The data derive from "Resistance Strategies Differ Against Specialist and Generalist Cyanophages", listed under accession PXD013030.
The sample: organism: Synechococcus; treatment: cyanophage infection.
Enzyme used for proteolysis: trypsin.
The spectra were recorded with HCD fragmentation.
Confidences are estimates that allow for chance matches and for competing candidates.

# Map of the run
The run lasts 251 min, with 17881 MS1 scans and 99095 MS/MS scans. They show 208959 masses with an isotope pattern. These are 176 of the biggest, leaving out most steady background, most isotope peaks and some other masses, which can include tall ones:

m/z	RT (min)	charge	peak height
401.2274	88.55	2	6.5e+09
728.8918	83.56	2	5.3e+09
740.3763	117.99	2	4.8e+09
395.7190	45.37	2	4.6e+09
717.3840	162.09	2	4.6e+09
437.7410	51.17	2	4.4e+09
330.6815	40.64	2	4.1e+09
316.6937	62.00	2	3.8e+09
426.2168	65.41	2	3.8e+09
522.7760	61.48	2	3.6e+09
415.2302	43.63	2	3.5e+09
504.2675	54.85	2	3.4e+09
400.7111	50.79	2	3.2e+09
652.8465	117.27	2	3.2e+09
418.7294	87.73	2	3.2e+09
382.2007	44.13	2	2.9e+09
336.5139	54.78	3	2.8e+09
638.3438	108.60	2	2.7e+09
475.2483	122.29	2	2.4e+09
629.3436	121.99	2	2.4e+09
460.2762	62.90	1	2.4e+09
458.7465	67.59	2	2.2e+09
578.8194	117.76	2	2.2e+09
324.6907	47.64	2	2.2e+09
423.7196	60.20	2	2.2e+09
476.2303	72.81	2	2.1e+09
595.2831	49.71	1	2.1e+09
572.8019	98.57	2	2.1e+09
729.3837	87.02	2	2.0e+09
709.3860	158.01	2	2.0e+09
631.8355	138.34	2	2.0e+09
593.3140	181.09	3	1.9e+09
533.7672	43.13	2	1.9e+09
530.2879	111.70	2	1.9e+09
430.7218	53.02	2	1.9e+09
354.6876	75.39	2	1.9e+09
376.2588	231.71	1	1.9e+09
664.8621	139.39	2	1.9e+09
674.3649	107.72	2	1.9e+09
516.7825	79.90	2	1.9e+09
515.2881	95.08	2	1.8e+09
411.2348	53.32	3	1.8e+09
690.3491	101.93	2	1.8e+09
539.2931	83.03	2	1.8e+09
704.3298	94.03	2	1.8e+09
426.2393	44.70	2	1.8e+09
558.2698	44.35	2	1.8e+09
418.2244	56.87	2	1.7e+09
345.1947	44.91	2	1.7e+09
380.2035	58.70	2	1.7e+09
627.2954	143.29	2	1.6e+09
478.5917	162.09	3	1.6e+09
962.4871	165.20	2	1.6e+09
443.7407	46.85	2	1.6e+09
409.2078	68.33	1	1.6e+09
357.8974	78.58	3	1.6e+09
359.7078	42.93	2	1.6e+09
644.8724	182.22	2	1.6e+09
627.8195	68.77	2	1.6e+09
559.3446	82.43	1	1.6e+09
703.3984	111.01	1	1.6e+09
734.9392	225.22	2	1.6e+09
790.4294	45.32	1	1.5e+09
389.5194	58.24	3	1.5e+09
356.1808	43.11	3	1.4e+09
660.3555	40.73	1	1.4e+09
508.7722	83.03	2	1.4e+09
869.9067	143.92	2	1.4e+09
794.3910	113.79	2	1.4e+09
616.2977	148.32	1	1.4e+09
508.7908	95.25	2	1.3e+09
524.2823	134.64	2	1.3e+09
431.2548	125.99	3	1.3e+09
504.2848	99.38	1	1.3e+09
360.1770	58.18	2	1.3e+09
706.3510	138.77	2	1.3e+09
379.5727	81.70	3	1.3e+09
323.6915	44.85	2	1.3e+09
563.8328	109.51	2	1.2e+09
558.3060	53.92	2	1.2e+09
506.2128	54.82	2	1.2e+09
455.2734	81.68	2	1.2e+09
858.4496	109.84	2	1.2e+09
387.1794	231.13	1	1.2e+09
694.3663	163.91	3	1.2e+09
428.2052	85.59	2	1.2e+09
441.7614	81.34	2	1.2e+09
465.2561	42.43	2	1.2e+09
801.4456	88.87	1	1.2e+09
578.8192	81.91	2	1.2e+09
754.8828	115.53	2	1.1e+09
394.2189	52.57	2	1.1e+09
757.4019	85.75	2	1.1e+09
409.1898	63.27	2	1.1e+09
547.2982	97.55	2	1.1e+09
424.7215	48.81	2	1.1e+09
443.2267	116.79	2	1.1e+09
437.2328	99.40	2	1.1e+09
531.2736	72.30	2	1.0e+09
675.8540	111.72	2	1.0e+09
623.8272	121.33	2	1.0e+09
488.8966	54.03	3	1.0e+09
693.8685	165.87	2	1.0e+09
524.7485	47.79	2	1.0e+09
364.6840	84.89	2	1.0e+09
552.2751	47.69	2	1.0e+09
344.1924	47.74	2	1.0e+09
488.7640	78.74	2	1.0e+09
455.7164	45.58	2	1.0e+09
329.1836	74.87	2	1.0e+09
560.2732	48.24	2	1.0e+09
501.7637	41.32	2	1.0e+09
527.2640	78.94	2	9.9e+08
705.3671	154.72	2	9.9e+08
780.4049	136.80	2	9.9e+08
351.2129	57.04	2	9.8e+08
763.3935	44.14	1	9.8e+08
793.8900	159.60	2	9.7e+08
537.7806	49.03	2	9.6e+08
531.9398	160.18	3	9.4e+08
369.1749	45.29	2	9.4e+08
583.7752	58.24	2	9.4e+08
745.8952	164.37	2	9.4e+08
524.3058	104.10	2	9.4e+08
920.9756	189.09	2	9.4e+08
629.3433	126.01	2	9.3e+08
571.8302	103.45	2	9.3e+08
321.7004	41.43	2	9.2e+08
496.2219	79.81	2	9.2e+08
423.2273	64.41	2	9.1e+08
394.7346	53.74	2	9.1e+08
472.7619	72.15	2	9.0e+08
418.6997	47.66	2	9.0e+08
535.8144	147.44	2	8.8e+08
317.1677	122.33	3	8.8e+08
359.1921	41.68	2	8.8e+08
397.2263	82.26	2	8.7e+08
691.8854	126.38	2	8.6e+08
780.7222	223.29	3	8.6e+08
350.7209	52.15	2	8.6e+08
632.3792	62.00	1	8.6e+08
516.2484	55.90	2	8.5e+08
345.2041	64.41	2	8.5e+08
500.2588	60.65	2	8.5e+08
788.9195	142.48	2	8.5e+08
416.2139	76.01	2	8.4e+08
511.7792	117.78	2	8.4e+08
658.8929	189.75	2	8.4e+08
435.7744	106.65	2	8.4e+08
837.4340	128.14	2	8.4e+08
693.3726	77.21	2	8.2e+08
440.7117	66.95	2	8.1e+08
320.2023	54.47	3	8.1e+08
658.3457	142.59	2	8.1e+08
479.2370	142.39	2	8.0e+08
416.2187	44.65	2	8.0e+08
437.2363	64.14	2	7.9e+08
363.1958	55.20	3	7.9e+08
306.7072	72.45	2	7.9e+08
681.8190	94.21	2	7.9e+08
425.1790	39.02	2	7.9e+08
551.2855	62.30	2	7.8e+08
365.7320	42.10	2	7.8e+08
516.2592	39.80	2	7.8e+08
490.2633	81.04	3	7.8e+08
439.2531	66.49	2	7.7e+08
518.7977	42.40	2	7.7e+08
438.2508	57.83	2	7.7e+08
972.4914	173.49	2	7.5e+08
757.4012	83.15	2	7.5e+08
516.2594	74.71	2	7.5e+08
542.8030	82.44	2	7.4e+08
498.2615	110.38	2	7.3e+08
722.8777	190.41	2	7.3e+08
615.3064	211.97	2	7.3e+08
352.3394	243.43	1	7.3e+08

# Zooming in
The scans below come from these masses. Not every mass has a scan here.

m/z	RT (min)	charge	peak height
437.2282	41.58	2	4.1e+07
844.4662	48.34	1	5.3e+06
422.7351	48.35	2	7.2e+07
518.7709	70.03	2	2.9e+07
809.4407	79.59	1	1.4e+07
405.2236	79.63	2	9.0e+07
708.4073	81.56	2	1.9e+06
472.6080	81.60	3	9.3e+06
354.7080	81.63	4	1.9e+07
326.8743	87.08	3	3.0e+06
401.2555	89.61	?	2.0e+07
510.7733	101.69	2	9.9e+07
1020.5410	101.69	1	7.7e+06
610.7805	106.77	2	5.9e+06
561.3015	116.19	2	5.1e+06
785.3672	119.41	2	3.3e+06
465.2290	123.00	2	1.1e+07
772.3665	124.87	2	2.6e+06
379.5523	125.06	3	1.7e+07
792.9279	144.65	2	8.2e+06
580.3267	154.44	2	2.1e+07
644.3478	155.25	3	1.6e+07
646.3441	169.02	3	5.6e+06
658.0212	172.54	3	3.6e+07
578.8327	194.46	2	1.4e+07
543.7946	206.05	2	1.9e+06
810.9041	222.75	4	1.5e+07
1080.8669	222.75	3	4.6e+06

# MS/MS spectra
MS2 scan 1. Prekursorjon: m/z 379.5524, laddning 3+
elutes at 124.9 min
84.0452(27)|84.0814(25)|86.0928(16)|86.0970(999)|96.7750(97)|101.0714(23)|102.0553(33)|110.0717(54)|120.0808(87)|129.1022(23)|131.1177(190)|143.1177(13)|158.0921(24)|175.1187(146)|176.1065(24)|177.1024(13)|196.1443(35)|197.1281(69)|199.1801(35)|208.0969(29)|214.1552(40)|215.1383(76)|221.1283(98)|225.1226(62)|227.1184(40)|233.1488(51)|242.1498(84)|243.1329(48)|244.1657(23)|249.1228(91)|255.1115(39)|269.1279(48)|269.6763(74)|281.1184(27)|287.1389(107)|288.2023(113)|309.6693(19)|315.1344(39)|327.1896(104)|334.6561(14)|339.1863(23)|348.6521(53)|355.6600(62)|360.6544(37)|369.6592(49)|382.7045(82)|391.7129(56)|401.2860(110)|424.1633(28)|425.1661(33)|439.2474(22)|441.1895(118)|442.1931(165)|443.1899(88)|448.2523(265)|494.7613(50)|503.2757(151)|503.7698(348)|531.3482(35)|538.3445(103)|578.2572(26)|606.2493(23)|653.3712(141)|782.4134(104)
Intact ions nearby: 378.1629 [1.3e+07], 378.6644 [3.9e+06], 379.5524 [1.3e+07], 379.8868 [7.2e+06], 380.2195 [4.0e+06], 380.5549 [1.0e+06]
Identified fragments:
m/z 175.1187: y1 +R
m/z 288.2023: y2 +L
m/z 401.2860: y3 +L
m/z 538.3445: y4 +H
m/z 269.6763: y4++
m/z 653.3712: y5 +D
m/z 327.1896: y5++
m/z 782.4134: y6 +E
m/z 391.7129: y6++
m/z 448.2523: y7++ +L
m/z 242.1498: b2 +LQ
m/z 158.0921: y1-NH3
m/z 382.7045: y6-H2O++
m/z 439.2474: y7-H2O++
m/z 503.2757: y8-H2O++
m/z 503.7698: y8-NH3++
m/z 225.1226: b2-NH3
m/z 214.1552: a2
m/z 215.1383: int. LE-CO
m/z 243.1329: int. LE
m/z 84.0452: E-H2O immonium
m/z 86.0970: L/I immonium
m/z 101.0714: Q immonium
m/z 102.0553: E immonium
m/z 110.0717: H immonium
Best hit: LQLEDHLLR, probability 99%

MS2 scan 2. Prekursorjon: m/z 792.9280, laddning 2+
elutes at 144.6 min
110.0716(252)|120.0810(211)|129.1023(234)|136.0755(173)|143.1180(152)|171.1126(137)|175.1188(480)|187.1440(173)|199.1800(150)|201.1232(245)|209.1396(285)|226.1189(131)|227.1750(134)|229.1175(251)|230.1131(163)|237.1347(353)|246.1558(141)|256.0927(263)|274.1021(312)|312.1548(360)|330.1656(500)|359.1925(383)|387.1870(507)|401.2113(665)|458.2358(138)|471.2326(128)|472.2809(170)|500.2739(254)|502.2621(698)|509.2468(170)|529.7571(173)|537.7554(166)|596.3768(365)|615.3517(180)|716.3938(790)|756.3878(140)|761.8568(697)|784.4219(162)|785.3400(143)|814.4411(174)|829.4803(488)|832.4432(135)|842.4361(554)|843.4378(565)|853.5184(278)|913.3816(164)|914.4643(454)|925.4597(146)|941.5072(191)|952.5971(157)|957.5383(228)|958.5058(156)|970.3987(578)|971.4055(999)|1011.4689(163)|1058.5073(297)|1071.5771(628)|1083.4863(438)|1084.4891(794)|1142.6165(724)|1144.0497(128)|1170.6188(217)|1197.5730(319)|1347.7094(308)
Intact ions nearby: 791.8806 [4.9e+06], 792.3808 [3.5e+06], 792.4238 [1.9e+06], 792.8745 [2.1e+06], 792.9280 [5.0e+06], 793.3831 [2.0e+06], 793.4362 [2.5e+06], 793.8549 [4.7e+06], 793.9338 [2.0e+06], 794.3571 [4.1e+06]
Identified fragments:
m/z 175.1188: y1 +R
m/z 401.2113: y3 +PE
m/z 502.2621: y4 +T
m/z 615.3517: y5 +I
m/z 716.3938: y6 +T
m/z 829.4803: y7 +I
m/z 957.5383: y8 +Q
m/z 1071.5771: y9 +N
m/z 1142.6165: y10 +A
m/z 229.1175: b2 +ID
m/z 330.1656: b3 +T
m/z 756.3878: b7
m/z 312.1548: b3-H2O
m/z 201.1232: a2
m/z 784.4219: p-NH3++
Best hit: IDTIANQITITPER, probability 90%

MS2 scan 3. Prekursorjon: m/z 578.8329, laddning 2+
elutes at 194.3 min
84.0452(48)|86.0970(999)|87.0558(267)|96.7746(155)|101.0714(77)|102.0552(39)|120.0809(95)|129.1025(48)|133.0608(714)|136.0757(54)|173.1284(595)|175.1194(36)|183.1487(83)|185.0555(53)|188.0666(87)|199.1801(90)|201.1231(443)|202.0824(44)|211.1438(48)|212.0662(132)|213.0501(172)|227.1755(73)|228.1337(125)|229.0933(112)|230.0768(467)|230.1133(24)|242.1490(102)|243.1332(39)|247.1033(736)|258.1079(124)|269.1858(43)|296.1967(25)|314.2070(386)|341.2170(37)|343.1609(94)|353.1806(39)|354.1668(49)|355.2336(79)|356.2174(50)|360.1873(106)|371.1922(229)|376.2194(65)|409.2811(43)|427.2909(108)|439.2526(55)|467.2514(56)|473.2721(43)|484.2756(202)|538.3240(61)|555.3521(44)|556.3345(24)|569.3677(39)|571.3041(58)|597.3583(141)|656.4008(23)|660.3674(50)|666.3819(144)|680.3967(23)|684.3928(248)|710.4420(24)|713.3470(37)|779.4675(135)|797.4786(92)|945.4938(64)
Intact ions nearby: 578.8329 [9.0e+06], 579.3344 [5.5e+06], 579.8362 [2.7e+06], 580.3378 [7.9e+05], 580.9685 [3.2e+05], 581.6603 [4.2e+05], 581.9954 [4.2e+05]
Identified fragments:
m/z 133.0608: y1 +N
m/z 247.1033: y2 +N
m/z 360.1873: y3 +I
m/z 473.2721: y4 +L
m/z 201.1231: b2 +TV
m/z 314.2070: b3 +L
m/z 427.2909: b4 +I
m/z 555.3521: b5 +Q
m/z 684.3928: b6 +E
m/z 797.4786: b7 +L
m/z 229.0933: y2-H2O
m/z 230.0768: y2-NH3
m/z 343.1609: y3-NH3
m/z 713.3470: y6-NH3
m/z 296.1967: b3-H2O
m/z 409.2811: b4-H2O
m/z 538.3240: b5-NH3
m/z 666.3819: b6-H2O
m/z 779.4675: b7-H2O
m/z 173.1284: a2
m/z 656.4008: a6
m/z 199.1801: int. LI-CO
m/z 227.1755: int. LI
m/z 228.1337: int. IN
m/z 230.1133: int. QE-CO
m/z 242.1490: int. IQ
m/z 243.1332: int. EL
m/z 258.1079: int. QE
m/z 341.2170: int. LIN
m/z 353.1806: int. IQE-H2O
m/z 355.2336: int. LIQ
m/z 356.2174: int. ELI
m/z 371.1922: int. IQE
m/z 484.2756: int. LIQE
m/z 84.0452: E-H2O immonium
m/z 86.0970: L/I immonium
m/z 87.0558: N immonium
m/z 101.0714: Q immonium
m/z 102.0552: E immonium
Best hit: TVLIQELINN, probability 99%

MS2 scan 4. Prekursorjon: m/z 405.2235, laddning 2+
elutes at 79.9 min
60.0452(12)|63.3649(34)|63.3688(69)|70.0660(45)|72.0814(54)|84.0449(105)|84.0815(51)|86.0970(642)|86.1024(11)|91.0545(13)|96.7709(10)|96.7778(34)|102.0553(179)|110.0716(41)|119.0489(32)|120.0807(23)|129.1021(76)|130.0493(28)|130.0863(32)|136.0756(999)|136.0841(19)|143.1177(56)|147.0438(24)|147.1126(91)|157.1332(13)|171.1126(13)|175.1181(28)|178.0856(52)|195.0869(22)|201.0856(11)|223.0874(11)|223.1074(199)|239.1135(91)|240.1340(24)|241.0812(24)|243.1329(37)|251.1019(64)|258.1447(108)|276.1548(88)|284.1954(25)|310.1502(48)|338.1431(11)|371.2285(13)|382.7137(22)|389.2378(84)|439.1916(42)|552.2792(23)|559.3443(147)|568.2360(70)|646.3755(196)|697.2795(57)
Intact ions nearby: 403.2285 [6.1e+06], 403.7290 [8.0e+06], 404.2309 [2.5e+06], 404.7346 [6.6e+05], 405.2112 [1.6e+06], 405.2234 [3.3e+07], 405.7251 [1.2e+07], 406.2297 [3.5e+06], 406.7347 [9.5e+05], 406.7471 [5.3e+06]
Identified fragments:
m/z 147.1126: y1 +K
m/z 276.1548: y2 +E
m/z 389.2378: y3 +L
m/z 559.3443: y5 +GI
m/z 646.3755: y6 +S
m/z 251.1019: b2 +YS
m/z 129.1021: y1-H2O
m/z 130.0863: y1-NH3
m/z 258.1447: y2-H2O
m/z 371.2285: y3-H2O
m/z 223.1074: a2
m/z 143.1177: int. GI-CO
m/z 171.1126: int. GI
m/z 243.1329: int. LE
m/z 284.1954: int. GIL
m/z 60.0452: S immonium
m/z 84.0449: E-H2O immonium
m/z 84.0815: K-NH3 immonium
m/z 86.0970: L/I immonium
m/z 102.0553: E immonium
m/z 136.0756: Y immonium
Best hit: YSGILEK, probability 98%

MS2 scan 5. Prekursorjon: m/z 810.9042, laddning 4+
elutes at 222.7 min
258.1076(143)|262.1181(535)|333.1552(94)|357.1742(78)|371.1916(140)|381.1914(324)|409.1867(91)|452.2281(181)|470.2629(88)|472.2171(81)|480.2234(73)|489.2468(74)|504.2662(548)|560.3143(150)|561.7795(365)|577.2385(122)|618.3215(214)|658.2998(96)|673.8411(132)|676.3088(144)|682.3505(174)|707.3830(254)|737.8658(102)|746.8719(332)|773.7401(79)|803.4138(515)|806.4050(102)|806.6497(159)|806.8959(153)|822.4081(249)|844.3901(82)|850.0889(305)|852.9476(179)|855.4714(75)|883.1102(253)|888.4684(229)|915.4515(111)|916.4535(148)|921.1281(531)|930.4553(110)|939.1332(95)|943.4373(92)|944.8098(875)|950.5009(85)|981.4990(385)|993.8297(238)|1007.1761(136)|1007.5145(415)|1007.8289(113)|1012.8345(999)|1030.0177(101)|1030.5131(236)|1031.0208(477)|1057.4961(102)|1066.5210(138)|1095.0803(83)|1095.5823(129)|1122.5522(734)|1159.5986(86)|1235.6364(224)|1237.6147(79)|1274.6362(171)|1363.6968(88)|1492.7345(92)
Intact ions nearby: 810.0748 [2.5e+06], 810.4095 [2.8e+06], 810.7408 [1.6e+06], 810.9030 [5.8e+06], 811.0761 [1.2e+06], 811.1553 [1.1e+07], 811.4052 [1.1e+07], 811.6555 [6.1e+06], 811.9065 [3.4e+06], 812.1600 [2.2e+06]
Identified fragments:
m/z 560.3143: y6
m/z 707.3830: y7 +F
m/z 822.4081: y8 +D
m/z 950.5009: y9 +K
m/z 504.2662: y10++ +G
m/z 1122.5522: y11 +N[+0.9840]
m/z 561.7795: y11++
m/z 1235.6364: y12 +L
m/z 618.3215: y12++
m/z 1363.6968: y13 +Q
m/z 682.3505: y13++
m/z 1492.7345: y14 +E
m/z 746.8719: y14++
m/z 803.4138: y15++ +I
m/z 852.9476: y16++ +V
m/z 888.4684: y17++ +A
m/z 981.4990: y19++ +AD
m/z 1095.0803: y21++ +KV
m/z 1159.5986: y22++ +E
m/z 1274.6362: y24++ +DD
m/z 850.0889: y24+++
m/z 883.1102: y25+++ +V
m/z 921.1281: y26+++ +N
m/z 944.8098: y27+++ +A
m/z 993.8297: y28+++ +F
m/z 1012.8345: y29+++ +G
m/z 262.1181: b3 +GFG
m/z 409.1867: b4 +F
m/z 480.2234: b5 +A
m/z 673.8411: y13-NH3++
m/z 737.8658: y14-H2O++
m/z 577.2385: b6-NH3
m/z 676.3088: b7-NH3
m/z 381.1914: a4
m/z 452.2281: a5
m/z 806.6497: p-NH3++++
m/z 258.1076: int. EQ
m/z 333.1552: int. FAN
m/z 357.1742: int. QLN[+0.9840]
m/z 371.1916: int. IEQ
m/z 470.2629: int. VIEQ
m/z 806.8959: p-NH3++++ 13C
m/z 1095.5823: y21++ 13C
Best hit: GFGFANVDDEKVADAVIEQLN[+0.9840]GKDFGGSALR, probability 99%

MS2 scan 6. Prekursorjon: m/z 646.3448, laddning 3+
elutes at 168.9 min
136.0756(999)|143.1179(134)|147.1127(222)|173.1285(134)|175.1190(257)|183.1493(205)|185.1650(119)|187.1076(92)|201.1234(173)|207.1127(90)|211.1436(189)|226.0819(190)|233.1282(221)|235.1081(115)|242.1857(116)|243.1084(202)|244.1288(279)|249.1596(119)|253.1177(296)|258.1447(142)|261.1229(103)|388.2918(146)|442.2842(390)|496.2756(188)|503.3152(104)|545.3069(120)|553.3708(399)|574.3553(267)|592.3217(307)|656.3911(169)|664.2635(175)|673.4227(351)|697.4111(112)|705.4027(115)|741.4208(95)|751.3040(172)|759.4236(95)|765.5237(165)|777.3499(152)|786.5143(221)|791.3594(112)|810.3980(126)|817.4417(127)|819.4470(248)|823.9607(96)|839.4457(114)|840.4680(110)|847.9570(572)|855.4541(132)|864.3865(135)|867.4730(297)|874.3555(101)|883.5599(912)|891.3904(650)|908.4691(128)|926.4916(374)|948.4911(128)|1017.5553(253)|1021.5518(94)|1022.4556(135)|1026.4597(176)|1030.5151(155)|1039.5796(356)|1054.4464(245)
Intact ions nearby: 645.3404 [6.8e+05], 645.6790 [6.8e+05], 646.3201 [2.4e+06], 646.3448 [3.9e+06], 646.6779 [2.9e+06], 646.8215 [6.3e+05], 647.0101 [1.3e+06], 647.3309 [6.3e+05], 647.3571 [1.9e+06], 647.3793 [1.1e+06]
Identified fragments:
m/z 147.1127: y1 +K
m/z 388.2918: y3 +LK
m/z 503.3152: y4 +D
m/z 574.3553: y5 +A
m/z 673.4227: y6 +V
m/z 786.5143: y7 +L
m/z 883.5599: y8 +P
m/z 442.2842: y8++
m/z 819.4470: y15++
m/z 847.9570: y16++ +G
m/z 243.1084: b2 +NQ
m/z 664.2635: b7
m/z 777.3499: b8 +I
m/z 891.3904: b9 +N
m/z 1054.4464: b10 +Y
m/z 656.3911: y6-NH3
m/z 839.4457: y16-NH3++
m/z 226.0819: b2-NH3
m/z 1026.4597: a10
m/z 183.1493: int. PL-CO
m/z 211.1436: int. PL
m/z 233.1282: int. YP-CO
m/z 242.1857: int. LK
m/z 261.1229: int. YP
m/z 496.2756: int. PLVAD
m/z 136.0756: Y immonium
Best hit: NQGGLGDINYPLVADLKK + a sodium ion in place of a proton (+21.982 Da) (site open), probability 90%

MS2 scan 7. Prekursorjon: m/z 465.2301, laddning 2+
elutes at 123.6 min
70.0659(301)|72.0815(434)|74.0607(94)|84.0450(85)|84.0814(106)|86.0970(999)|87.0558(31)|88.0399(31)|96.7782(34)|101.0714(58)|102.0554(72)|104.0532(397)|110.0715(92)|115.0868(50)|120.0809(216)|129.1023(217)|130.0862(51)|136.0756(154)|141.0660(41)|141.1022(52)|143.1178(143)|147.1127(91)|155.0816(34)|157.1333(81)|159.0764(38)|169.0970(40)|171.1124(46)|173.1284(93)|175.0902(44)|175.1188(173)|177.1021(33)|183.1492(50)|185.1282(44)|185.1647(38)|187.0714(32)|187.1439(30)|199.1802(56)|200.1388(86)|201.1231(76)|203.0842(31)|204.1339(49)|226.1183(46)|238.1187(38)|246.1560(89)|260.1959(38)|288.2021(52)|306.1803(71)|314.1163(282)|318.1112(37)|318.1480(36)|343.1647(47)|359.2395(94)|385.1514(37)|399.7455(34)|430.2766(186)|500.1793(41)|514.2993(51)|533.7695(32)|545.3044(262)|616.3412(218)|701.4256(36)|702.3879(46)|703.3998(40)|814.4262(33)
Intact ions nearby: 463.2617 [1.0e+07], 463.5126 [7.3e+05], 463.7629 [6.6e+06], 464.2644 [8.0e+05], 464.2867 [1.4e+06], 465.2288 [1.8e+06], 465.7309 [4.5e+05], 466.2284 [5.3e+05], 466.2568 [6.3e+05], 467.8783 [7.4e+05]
Identified fragments:
m/z 175.1188: y1 +R
m/z 246.1560: y2 +A
m/z 359.2395: y3 +L
m/z 430.2766: y4 +A
m/z 545.3044: y5 +D
m/z 616.3412: y6 +A
m/z 314.1163: b3 +[-17.0265]-QAM
m/z 385.1514: b4 +A
m/z 500.1793: b5 +D
m/z 84.0450: a1
m/z 155.0816: a2
m/z 157.1333: int. AL-CO
m/z 159.0764: int. AD-CO
m/z 175.0902: int. AM-CO
m/z 185.1282: int. AL
m/z 187.0714: int. AD
m/z 203.0842: int. AM
m/z 318.1112: int. MAD
m/z 86.0970: L/I immonium
m/z 88.0399: D immonium
m/z 101.0714: Q immonium
m/z 104.0532: M immonium
Best hit: [-17.0265]-QAMADALAR, probability 99%

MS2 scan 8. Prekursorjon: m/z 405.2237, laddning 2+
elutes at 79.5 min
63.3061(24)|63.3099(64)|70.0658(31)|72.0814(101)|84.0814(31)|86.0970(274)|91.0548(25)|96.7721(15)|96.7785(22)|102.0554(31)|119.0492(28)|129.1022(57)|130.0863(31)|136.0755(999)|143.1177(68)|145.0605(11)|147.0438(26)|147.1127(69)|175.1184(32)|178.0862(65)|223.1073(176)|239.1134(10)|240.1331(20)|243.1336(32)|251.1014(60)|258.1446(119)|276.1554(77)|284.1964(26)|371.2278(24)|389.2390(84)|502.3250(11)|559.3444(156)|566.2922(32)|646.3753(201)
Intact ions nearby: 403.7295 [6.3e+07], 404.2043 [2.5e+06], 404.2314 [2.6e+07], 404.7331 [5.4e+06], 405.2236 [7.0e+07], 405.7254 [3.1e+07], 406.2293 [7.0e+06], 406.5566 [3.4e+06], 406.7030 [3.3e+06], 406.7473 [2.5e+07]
Same precursor as scan 4 and at about the same time. Shared peaks include scan 4's b2, y1, y2, y3, y5 and y6.
Identified fragments:
m/z 147.1127: y1 +K
m/z 276.1554: y2 +E
m/z 389.2390: y3 +L
m/z 502.3250: y4 +I
m/z 559.3444: y5 +G
m/z 646.3753: y6 +S
m/z 251.1014: b2 +YS
m/z 129.1022: y1-H2O
m/z 130.0863: y1-NH3
m/z 258.1446: y2-H2O
m/z 371.2278: y3-H2O
m/z 223.1073: a2
m/z 145.0605: int. SG
m/z 243.1336: int. LE
m/z 284.1964: int. GIL
m/z 84.0814: K-NH3 immonium
m/z 86.0970: L/I immonium
m/z 102.0554: E immonium
m/z 136.0755: Y immonium
Best hit: YSGILEK, probability 99%

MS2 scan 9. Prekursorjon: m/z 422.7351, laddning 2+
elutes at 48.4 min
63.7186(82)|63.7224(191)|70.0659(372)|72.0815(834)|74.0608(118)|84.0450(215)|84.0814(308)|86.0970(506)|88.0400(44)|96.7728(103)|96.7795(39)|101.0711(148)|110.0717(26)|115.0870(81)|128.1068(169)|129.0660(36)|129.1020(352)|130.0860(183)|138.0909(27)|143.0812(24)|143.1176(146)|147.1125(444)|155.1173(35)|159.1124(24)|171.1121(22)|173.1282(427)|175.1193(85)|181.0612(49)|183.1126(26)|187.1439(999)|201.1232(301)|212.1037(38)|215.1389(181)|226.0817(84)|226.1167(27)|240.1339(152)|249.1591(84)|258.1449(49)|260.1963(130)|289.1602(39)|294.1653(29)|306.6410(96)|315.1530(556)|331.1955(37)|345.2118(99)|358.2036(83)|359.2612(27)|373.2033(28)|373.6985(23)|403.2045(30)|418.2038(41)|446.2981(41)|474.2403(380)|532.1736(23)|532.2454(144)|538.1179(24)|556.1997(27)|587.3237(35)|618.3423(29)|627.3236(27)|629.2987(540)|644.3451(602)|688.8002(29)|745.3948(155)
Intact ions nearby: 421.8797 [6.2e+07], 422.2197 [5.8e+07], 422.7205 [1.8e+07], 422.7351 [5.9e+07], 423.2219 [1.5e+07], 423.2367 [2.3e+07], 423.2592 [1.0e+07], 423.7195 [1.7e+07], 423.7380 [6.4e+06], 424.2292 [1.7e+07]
Identified fragments:
m/z 175.1193: y1 +R
m/z 289.1602: y2 +N
m/z 403.2045: y3 +N
m/z 474.2403: y4 +A
m/z 587.3237: y5 +I
m/z 294.1653: y5++
m/z 644.3451: y6 +G
m/z 745.3948: y7 +T
m/z 373.2033: y7++
m/z 201.1232: b2 +VT
m/z 258.1449: b3 +G
m/z 627.3236: y6-NH3
m/z 183.1126: b2-H2O
m/z 240.1339: b3-H2O
m/z 173.1282: a2
m/z 72.0815: V immonium
m/z 74.0608: T immonium
m/z 86.0970: L/I immonium
Best hit: VTGIANNR, probability 99%

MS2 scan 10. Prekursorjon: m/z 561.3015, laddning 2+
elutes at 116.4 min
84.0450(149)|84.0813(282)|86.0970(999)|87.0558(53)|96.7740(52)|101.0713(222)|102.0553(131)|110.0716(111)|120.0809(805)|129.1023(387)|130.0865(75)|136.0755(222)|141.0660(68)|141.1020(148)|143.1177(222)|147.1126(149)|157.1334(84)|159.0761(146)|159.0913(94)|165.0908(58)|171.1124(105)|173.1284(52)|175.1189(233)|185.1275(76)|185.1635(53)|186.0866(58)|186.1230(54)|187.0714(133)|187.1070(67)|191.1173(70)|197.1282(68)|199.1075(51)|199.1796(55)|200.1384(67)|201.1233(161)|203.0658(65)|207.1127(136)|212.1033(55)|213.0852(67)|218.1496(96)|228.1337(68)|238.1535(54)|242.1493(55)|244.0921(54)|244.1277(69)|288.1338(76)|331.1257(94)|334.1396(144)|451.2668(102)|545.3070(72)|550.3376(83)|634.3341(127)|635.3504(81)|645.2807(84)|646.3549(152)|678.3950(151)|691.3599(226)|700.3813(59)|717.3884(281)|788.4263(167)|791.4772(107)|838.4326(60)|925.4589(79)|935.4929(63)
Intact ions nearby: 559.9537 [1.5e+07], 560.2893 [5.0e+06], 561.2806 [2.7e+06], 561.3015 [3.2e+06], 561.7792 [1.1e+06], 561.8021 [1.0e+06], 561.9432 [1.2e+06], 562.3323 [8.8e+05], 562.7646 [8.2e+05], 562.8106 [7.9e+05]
Identified fragments:
m/z 175.1189: y1 +R
m/z 451.2668: y3 +IY
m/z 550.3376: y4 +V
m/z 678.3950: y5 +Q
m/z 791.4772: y6 +L
m/z 203.0658: b2 +SD
m/z 331.1257: b3 +Q
m/z 84.0450: Q-NH3 immonium
m/z 86.0970: L/I immonium
m/z 101.0713: Q immonium
m/z 136.0755: Y immonium
Best hit: SDQLQVIYR, probability 90%

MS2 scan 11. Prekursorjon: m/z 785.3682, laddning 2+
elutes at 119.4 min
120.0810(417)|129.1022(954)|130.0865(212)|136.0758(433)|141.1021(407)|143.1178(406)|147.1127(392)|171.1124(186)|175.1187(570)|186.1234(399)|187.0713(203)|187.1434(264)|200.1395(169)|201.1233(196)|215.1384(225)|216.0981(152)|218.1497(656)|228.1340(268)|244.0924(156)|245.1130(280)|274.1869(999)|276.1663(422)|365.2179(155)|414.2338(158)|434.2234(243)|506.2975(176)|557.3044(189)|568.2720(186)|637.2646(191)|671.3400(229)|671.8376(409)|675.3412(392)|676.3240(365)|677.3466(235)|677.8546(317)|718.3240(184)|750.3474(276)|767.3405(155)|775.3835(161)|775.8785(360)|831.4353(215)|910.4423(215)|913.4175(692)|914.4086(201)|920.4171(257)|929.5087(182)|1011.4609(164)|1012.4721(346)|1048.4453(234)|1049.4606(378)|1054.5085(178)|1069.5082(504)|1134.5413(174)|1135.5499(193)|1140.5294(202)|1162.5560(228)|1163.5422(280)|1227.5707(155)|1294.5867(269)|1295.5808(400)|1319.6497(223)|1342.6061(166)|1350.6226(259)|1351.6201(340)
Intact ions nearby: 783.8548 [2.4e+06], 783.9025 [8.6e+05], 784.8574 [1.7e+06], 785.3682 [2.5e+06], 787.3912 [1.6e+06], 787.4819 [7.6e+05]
Identified fragments:
m/z 175.1187: y1 +R
m/z 276.1663: y2 +T
m/z 637.2646: y5 +NC[+57.0215]S
m/z 750.3474: y6 +L
m/z 913.4175: y7 +Y
m/z 1012.4721: y8 +V
m/z 1069.5082: y9 +G
m/z 1140.5294: y10 +A
m/z 1227.5707: y11 +S
m/z 1342.6061: y12 +D
m/z 228.1340: b3 +GAV
m/z 1294.5867: b13
m/z 200.1395: a3
m/z 216.0981: int. SAG
m/z 136.0758: Y immonium
m/z 1295.5808: b13 13C
Best hit: GAVDSAGVYLNC[+57.0215]STR, probability 99%

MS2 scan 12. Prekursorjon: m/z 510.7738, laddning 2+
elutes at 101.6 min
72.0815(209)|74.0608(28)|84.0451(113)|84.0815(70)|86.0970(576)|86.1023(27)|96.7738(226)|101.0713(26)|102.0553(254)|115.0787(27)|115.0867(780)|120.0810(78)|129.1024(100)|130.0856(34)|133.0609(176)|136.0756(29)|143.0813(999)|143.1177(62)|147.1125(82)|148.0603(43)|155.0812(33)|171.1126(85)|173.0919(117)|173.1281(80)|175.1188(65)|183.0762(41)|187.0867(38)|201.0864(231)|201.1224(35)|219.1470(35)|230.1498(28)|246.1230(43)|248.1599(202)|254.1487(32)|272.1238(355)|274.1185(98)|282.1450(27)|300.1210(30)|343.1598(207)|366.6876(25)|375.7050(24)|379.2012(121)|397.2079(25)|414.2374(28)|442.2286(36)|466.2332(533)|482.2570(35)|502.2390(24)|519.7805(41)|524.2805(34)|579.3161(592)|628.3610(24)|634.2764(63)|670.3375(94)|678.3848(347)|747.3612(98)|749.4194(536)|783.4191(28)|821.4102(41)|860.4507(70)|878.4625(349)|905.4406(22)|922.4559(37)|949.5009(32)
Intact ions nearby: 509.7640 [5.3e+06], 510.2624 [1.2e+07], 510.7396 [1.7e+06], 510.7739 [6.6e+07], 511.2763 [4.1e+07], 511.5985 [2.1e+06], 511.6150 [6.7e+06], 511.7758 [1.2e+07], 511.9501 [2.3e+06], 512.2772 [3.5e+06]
Identified fragments:
m/z 147.1125: y1 +K
m/z 248.1599: y2 +T
m/z 379.2012: y3 +M
m/z 466.2332: y4 +S
m/z 579.3161: y5 +L
m/z 678.3848: y6 +V
m/z 749.4194: y7 +A
m/z 878.4625: y8 +E
m/z 949.5009: y9 +A
m/z 143.0813: b2 +AA
m/z 272.1238: b3 +E
m/z 343.1598: b4 +A
m/z 442.2286: b5 +V
m/z 129.1024: y1-H2O
m/z 130.0856: y1-NH3
m/z 230.1498: y2-H2O
m/z 860.4507: y8-H2O
m/z 115.0867: a2
m/z 414.2374: a5
m/z 143.1177: int. AV-CO
m/z 171.1126: int. AV
m/z 173.0919: int. AE-CO
m/z 173.1281: int. LS-CO
m/z 183.0762: int. AE-H2O
m/z 201.0864: int. AE
m/z 201.1224: int. LS
m/z 72.0815: V immonium
m/z 74.0608: T immonium
m/z 84.0451: E-H2O immonium
m/z 84.0815: K-NH3 immonium
m/z 86.0970: L/I immonium
m/z 102.0553: E immonium
Best hit: AAEAVLSMTK, probability 99%

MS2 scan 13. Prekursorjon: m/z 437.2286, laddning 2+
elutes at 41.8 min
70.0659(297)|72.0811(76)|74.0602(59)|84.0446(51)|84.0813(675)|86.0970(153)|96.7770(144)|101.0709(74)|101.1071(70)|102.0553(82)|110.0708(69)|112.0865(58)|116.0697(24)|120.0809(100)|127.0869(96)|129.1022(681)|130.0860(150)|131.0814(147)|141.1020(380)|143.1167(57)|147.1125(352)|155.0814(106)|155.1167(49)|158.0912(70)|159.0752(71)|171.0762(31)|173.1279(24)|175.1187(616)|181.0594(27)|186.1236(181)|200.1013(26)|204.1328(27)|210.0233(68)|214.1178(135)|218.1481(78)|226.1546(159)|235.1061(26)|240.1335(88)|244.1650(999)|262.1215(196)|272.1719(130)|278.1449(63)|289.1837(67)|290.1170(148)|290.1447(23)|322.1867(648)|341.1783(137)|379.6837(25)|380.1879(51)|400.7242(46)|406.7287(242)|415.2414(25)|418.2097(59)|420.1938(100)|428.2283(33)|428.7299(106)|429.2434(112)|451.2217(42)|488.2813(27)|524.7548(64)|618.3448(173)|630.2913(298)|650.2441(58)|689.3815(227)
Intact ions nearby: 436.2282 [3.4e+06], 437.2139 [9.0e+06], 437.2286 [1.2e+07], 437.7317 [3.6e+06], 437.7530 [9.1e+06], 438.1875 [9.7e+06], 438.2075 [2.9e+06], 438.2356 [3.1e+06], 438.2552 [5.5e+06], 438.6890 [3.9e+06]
Identified fragments:
m/z 147.1125: y1 +K
m/z 244.1650: y2 +P
m/z 159.0752: b1 +[+57.0215]-T
m/z 290.1170: b2 +M
m/z 418.2097: b3 +K
m/z 630.2913: b5 +PD
m/z 129.1022: y1-H2O
m/z 130.0860: y1-NH3
m/z 226.1546: y2-H2O
m/z 341.1783: y3-H2O
m/z 131.0814: a1
m/z 262.1215: a2
m/z 428.2283: p-H2O++
m/z 70.0659: P immonium
m/z 74.0602: T immonium
m/z 84.0813: K-NH3 immonium
m/z 101.1071: K immonium
Best hit: [+57.0215]-TMKPDPK, probability 65% / TM[+57.0215]KPDPK, probability 20% / none of these, probability 15%
Localization is not certain.

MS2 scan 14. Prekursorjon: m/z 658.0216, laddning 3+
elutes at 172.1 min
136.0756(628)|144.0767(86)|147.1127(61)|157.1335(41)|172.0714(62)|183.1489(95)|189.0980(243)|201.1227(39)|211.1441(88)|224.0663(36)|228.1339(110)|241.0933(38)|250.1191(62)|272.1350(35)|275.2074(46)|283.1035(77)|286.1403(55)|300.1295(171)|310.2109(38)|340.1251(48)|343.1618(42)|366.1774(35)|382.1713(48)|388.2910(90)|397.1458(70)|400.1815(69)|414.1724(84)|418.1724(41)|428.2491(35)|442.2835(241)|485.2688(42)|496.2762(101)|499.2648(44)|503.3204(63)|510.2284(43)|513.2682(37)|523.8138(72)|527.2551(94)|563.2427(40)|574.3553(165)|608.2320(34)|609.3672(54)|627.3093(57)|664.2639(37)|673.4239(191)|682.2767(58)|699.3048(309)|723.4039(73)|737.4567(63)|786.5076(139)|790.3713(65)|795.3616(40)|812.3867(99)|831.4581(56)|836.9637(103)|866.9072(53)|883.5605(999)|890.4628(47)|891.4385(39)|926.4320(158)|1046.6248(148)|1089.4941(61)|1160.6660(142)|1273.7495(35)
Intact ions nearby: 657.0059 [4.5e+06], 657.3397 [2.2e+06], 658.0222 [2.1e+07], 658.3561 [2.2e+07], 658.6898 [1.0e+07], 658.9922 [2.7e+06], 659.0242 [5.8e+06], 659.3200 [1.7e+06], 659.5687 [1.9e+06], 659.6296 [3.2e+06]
Relative to scan 6, this peptide measures about 35.03 Da heavier. The peaks in common include scan 6's y1, y3, y4, y5, y6, y7, y8 and y8++. Moved by the same mass, divided by the ion's charge: scan 6's b7 to 699.3048, b8 to 812.3867, b9 to 926.4320, b10 to 1089.4941, y15++ to 836.9637 (y16++ here).
Identified fragments:
m/z 147.1127: y1 +K
m/z 275.2074: y2 +K
m/z 388.2910: y3 +L
m/z 503.3204: y4 +D
m/z 574.3553: y5 +A
m/z 673.4239: y6 +V
m/z 786.5076: y7 +L
m/z 883.5605: y8 +P
m/z 442.2835: y8++
m/z 1046.6248: y9 +Y
m/z 523.8138: y9++
m/z 1160.6660: y10 +N
m/z 1273.7495: y11 +I
m/z 723.4039: y13++ +GD
m/z 836.9637: y16++ +GGL
m/z 172.0714: b1 +[+57.0215]-N
m/z 300.1295: b2 +Q
m/z 414.1724: b4 +GG
m/z 527.2551: b5 +L
m/z 699.3048: b7 +GD
m/z 812.3867: b8 +I
m/z 926.4320: b9 +N
m/z 1089.4941: b10 +Y
m/z 283.1035: b2-NH3
m/z 340.1251: b3-NH3
m/z 397.1458: b4-NH3
m/z 510.2284: b5-NH3
m/z 682.2767: b7-NH3
m/z 795.3616: b8-NH3
m/z 144.0767: a1
m/z 272.1350: a2
m/z 499.2648: a5
m/z 183.1489: int. PL-CO
m/z 211.1441: int. PL
m/z 228.1339: int. IN
m/z 286.1403: int. LGD
m/z 310.2109: int. PLV
m/z 343.1618: int. DIN
m/z 400.1815: int. GDIN
m/z 428.2491: int. ADLK
m/z 496.2762: int. PLVAD
m/z 136.0756: Y immonium
Best hit: [+57.0215]-NQGGLGDINYPLVADLKK, probability 80% / none of these, probability 20%

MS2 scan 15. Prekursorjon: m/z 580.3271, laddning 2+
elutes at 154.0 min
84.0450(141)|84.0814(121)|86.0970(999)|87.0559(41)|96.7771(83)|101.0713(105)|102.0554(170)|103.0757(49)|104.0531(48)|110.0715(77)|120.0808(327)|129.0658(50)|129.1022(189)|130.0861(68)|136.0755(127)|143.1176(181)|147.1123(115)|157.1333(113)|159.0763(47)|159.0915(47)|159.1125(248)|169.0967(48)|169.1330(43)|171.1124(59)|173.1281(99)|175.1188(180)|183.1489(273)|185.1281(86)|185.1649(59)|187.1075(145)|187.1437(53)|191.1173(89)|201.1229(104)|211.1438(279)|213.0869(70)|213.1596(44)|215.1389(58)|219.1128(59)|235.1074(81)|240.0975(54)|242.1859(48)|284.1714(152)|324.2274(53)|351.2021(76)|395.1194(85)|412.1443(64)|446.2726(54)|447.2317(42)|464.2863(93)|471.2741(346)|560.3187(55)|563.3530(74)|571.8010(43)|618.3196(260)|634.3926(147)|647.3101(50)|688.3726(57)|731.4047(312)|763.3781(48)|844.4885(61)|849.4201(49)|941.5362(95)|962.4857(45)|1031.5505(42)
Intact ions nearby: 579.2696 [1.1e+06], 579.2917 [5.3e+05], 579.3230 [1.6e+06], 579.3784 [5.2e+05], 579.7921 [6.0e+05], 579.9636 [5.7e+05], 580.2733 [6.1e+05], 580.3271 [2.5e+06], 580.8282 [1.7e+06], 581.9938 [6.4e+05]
Identified fragments:
m/z 175.1188: y1 +R
m/z 446.2726: y4 +SLA
m/z 618.3196: y6 +GD
m/z 731.4047: y7 +I
m/z 844.4885: y8 +L
m/z 941.5362: y9 +P
m/z 471.2741: y9++
m/z 219.1128: b2 +FA
m/z 191.1173: a2
m/z 324.2274: int. PLI
m/z 86.0970: L/I immonium
m/z 120.0808: F immonium
Best hit: FAPLIGDSLAR, probability 99%

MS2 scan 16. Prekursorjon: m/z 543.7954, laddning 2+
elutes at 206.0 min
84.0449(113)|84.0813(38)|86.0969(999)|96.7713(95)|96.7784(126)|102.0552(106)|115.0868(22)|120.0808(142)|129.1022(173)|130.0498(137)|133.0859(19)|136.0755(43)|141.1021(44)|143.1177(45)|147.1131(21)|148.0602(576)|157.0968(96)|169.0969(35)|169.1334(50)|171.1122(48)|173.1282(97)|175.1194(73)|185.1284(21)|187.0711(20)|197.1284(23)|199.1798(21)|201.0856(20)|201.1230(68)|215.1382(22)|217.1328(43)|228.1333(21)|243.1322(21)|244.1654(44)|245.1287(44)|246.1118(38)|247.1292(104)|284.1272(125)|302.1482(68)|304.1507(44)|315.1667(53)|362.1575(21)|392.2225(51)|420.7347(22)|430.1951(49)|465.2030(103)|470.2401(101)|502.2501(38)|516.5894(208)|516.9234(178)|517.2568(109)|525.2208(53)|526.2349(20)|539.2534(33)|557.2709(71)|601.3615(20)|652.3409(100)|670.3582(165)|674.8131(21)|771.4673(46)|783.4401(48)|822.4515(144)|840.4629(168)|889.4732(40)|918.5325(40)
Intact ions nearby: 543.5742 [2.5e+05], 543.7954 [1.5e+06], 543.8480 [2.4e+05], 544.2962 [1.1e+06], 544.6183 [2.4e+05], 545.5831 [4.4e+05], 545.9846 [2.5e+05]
Identified fragments:
m/z 148.0602: y1 +E
m/z 247.1292: y2 +V
m/z 304.1507: y3 +G
m/z 245.1287: b2 +PF
m/z 302.1482: b3 +G
m/z 470.2401: b5 +PA
m/z 557.2709: b6 +S
m/z 670.3582: b7 +L
m/z 783.4401: b8 +L
m/z 840.4629: b9 +G
m/z 130.0498: y1-H2O
m/z 652.3409: b7-H2O
m/z 822.4515: b9-H2O
m/z 217.1328: a2
m/z 129.1022: int. GV-CO
m/z 141.1021: int. PA-CO
m/z 143.1177: int. LG-CO
m/z 157.0968: int. GV
m/z 169.0969: int. PA
m/z 171.1122: int. LG
m/z 173.1282: int. SL-CO
m/z 201.1230: int. SL
m/z 84.0449: E-H2O immonium
m/z 86.0969: L/I immonium
m/z 102.0552: E immonium
m/z 120.0808: F immonium
Best hit: PFGPASLLGVE, probability 99%

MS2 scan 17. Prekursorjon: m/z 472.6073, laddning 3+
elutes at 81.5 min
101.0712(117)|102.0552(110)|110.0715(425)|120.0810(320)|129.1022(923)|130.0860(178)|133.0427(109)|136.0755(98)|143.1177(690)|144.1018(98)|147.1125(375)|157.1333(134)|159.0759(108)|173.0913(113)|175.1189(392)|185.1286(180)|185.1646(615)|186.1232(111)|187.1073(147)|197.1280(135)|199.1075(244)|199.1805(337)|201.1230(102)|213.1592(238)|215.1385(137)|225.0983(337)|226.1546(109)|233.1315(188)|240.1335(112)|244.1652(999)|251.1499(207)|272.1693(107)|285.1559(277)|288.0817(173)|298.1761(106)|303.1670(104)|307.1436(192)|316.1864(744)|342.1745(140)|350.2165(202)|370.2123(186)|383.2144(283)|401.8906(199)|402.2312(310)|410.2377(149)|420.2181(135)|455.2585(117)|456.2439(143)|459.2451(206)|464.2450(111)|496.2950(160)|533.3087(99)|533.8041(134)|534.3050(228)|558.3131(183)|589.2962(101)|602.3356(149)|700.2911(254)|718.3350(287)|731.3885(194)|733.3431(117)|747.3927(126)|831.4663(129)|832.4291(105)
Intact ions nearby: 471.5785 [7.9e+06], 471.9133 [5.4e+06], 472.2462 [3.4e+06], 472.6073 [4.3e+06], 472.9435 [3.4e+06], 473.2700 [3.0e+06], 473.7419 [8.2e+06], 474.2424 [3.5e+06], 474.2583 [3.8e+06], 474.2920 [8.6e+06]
Identified fragments:
m/z 175.1189: y1 +R
m/z 383.2144: y3 +HA
m/z 496.2950: y4 +I
m/z 370.2123: y6++ +DK
m/z 533.8041: y9++ +LVD
m/z 602.3356: y10++ +H
m/z 401.8906: y10+++
m/z 213.1592: b2 +LV
m/z 350.2165: b3 +H
m/z 185.1646: a2
m/z 110.0715: H immonium
Best hit: LVHLVDDKIHAR, probability 99%

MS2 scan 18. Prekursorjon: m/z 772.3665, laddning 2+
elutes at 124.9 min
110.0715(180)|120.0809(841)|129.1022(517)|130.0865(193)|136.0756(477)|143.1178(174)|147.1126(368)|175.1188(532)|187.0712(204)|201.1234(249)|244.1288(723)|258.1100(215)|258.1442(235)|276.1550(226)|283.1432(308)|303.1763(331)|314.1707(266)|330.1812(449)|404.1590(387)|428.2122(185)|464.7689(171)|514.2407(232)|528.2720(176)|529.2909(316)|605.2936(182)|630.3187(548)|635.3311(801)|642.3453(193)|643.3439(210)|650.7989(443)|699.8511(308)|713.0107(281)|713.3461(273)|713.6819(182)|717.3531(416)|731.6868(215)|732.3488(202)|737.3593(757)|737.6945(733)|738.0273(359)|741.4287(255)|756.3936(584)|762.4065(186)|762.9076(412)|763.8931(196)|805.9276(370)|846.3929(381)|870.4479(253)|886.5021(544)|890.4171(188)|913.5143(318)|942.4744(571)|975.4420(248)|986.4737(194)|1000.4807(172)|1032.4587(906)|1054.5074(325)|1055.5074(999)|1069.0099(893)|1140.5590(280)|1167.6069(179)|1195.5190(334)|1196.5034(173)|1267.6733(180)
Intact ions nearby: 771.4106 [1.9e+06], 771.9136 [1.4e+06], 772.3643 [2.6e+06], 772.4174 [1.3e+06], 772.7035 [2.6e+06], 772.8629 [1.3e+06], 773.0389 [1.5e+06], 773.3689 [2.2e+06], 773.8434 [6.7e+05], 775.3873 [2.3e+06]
Identified fragments:
m/z 175.1188: y1 +R
m/z 630.3187: y6
m/z 717.3531: y7 +S
m/z 846.3929: y8 +E
m/z 975.4420: y9 +E
m/z 1032.4587: y10 +G
m/z 1195.5190: y11 +Y
m/z 201.1234: b2 +LS
m/z 330.1812: b3-H2O
m/z 120.0809: F immonium
m/z 136.0756: Y immonium
Best hit: LSFYGEESPGTAER as its M+1 isotope, probability 90%

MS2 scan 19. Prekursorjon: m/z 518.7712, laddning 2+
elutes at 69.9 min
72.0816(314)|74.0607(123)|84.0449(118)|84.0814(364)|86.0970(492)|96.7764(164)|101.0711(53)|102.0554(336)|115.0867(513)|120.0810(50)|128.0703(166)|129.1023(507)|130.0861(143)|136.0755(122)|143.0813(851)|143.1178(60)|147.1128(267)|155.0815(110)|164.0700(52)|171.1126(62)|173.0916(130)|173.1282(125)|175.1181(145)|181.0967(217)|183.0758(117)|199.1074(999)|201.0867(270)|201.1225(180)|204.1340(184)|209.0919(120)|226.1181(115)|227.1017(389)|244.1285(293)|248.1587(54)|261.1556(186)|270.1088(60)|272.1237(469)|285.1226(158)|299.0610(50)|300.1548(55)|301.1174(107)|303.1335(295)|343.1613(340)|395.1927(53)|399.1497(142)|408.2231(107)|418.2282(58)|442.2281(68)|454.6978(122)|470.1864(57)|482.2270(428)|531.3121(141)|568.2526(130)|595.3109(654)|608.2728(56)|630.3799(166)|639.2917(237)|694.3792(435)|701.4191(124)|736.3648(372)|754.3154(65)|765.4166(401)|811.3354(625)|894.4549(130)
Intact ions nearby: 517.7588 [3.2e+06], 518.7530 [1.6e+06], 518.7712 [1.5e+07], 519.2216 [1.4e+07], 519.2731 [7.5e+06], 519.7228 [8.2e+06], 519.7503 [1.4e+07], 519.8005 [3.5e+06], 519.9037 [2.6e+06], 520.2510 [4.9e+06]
Against scan 12, this peptide measures about 15.99 Da heavier. Shared peaks include that scan's b2, b3, b4, b5, y1 and y2. Moved by the same mass: scan 12's y3 to 395.1927, y4 to 482.2270, y5 to 595.3109, y6 to 694.3792, y7 to 765.4166.
Identified fragments:
m/z 147.1128: y1 +K
m/z 248.1587: y2 +T
m/z 395.1927: y3 +M[+15.9949]
m/z 482.2270: y4 +S
m/z 595.3109: y5 +L
m/z 694.3792: y6 +V
m/z 765.4166: y7 +A
m/z 894.4549: y8 +E
m/z 143.0813: b2 +AA
m/z 272.1237: b3 +E
m/z 343.1613: b4 +A
m/z 442.2281: b5 +V
m/z 129.1023: y1-H2O
m/z 130.0861: y1-NH3
m/z 418.2282: y4-CH4SO
m/z 531.3121: y5-CH4SO
m/z 630.3799: y6-CH4SO
m/z 701.4191: y7-CH4SO
m/z 115.0867: a2
m/z 244.1285: a3
m/z 143.1178: int. AV-CO
m/z 171.1126: int. AV
m/z 173.0916: int. AE-CO
m/z 173.1282: int. LS-CO
m/z 183.0758: int. AE-H2O
m/z 201.0867: int. AE
m/z 201.1225: int. LS
m/z 300.1548: int. EAV
m/z 72.0816: V immonium
m/z 74.0607: T immonium
m/z 84.0449: E-H2O immonium
m/z 84.0814: K-NH3 immonium
m/z 86.0970: L/I immonium
m/z 102.0554: E immonium
Best hit: AAEAVLSM[+15.9949]TK, probability 99%

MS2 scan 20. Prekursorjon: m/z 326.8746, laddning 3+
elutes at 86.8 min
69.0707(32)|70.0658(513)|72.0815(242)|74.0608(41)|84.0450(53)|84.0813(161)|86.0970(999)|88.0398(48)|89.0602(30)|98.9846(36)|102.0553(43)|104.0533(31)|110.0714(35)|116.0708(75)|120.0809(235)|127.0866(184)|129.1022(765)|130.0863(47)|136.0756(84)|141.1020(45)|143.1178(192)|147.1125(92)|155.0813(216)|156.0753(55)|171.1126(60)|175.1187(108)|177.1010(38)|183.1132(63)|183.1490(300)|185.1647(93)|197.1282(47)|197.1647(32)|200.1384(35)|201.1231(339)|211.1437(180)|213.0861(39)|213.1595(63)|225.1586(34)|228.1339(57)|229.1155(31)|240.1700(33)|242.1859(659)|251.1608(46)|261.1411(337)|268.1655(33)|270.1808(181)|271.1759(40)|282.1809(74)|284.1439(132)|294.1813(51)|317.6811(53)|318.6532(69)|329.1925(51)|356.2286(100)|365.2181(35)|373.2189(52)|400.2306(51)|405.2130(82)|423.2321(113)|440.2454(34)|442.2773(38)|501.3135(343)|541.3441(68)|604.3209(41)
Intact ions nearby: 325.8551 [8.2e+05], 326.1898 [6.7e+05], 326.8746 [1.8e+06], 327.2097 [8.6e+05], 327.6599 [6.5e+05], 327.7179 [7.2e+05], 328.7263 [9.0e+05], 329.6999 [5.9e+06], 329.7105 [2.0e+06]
Identified fragments:
m/z 175.1187: y1 +R
m/z 501.3135: y4 +PTK
m/z 251.1608: y4++
m/z 356.2286: y6++ +PL
m/z 155.0813: b2 +GP
m/z 268.1655: b3 +I
m/z 365.2181: b4 +P
m/z 127.0866: a2
m/z 240.1700: a3
m/z 70.0658: P immonium
m/z 74.0608: T immonium
m/z 84.0813: K-NH3 immonium
m/z 86.0970: L/I immonium
Best hit: GPIPLPTKR, probability 35% / none of these, probability 65%

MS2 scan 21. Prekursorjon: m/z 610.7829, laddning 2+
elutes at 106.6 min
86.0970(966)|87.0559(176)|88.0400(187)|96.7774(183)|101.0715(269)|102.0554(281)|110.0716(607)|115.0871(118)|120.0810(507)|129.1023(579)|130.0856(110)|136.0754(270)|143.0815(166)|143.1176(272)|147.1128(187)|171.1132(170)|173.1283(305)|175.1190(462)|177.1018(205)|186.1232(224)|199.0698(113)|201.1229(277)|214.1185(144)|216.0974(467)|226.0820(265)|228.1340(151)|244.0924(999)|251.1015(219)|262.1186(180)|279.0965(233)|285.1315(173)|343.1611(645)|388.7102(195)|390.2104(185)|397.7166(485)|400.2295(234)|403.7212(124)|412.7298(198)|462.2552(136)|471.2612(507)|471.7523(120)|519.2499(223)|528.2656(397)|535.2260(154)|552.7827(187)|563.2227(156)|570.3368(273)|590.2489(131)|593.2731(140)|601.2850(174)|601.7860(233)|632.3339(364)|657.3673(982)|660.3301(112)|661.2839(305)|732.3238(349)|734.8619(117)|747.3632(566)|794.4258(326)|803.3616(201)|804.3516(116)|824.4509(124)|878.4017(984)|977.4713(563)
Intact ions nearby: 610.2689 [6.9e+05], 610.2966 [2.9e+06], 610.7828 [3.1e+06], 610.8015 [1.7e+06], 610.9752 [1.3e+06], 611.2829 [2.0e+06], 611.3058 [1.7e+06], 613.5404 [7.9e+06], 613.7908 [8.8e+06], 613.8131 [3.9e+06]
Identified fragments:
m/z 175.1190: y1 +R
m/z 390.2104: y3 +SQ
m/z 519.2499: y4 +E
m/z 632.3339: y5 +L
m/z 747.3632: y6 +D
m/z 878.4017: y7 +M
m/z 977.4713: y8 +V
m/z 244.0924: b2 +NE
m/z 343.1611: b3 +V
m/z 226.0820: b2-H2O
m/z 87.0559: a1
m/z 216.0974: a2
m/z 86.0970: L/I immonium
m/z 88.0400: D immonium
m/z 101.0715: Q immonium
m/z 102.0554: E immonium
Best hit: NEVMDLESQR, probability 99%

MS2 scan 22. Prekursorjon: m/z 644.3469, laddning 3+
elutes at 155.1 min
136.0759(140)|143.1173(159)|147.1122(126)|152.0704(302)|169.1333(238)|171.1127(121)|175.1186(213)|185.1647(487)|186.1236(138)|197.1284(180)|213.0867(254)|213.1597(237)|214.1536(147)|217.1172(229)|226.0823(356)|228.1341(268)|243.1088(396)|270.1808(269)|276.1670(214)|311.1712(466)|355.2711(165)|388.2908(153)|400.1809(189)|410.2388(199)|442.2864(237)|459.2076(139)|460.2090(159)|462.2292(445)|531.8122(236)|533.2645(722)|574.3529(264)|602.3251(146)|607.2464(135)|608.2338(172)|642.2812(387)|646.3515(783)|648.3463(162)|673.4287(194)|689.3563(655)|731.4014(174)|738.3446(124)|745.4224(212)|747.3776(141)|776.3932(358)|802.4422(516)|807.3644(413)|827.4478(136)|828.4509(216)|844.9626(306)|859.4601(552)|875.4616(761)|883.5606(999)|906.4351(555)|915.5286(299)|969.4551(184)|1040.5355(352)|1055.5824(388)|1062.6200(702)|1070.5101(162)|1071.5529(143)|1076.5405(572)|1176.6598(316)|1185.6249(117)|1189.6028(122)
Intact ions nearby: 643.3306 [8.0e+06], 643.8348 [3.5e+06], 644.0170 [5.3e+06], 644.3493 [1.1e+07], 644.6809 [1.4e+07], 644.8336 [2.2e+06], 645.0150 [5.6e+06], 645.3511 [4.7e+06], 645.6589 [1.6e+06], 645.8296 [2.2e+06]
Identified fragments: -
Best hit: not identified

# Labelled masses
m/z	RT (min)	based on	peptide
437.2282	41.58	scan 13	[+57.0215]-TMKPDPK (site uncertain)
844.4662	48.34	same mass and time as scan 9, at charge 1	VTGIANNR
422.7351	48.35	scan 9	VTGIANNR
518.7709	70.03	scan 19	AAEAVLSM[+15.9949]TK
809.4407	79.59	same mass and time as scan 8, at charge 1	YSGILEK
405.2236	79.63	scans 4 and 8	YSGILEK
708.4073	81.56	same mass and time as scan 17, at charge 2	LVHLVDDKIHAR
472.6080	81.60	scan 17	LVHLVDDKIHAR
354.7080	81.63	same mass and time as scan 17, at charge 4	LVHLVDDKIHAR
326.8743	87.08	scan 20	GPIPLPTKR (only a guess)
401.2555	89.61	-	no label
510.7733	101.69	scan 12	AAEAVLSMTK
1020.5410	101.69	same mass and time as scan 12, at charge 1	AAEAVLSMTK
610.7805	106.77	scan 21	NEVMDLESQR
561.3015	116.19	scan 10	SDQLQVIYR
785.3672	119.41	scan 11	GAVDSAGVYLNC[+57.0215]STR
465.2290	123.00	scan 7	[-17.0265]-QAMADALAR
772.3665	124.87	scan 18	LSFYGEESPGTAER as its M+1 isotope
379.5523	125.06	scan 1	LQLEDHLLR
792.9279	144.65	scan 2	IDTIANQITITPER
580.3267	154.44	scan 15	FAPLIGDSLAR
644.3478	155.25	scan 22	no label
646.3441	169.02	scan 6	NQGGLGDINYPLVADLKK plus a sodium ion in place of a proton (+21.982 Da), site not determined
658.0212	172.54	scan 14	[+57.0215]-NQGGLGDINYPLVADLKK (uncertain)
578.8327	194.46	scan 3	TVLIQELINN
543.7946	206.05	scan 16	PFGPASLLGVE
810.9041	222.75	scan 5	GFGFANVDDEKVADAVIEQLN[+0.9840]GKDFGGSALR
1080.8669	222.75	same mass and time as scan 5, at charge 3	GFGFANVDDEKVADAVIEQLN[+0.9840]GKDFGGSALR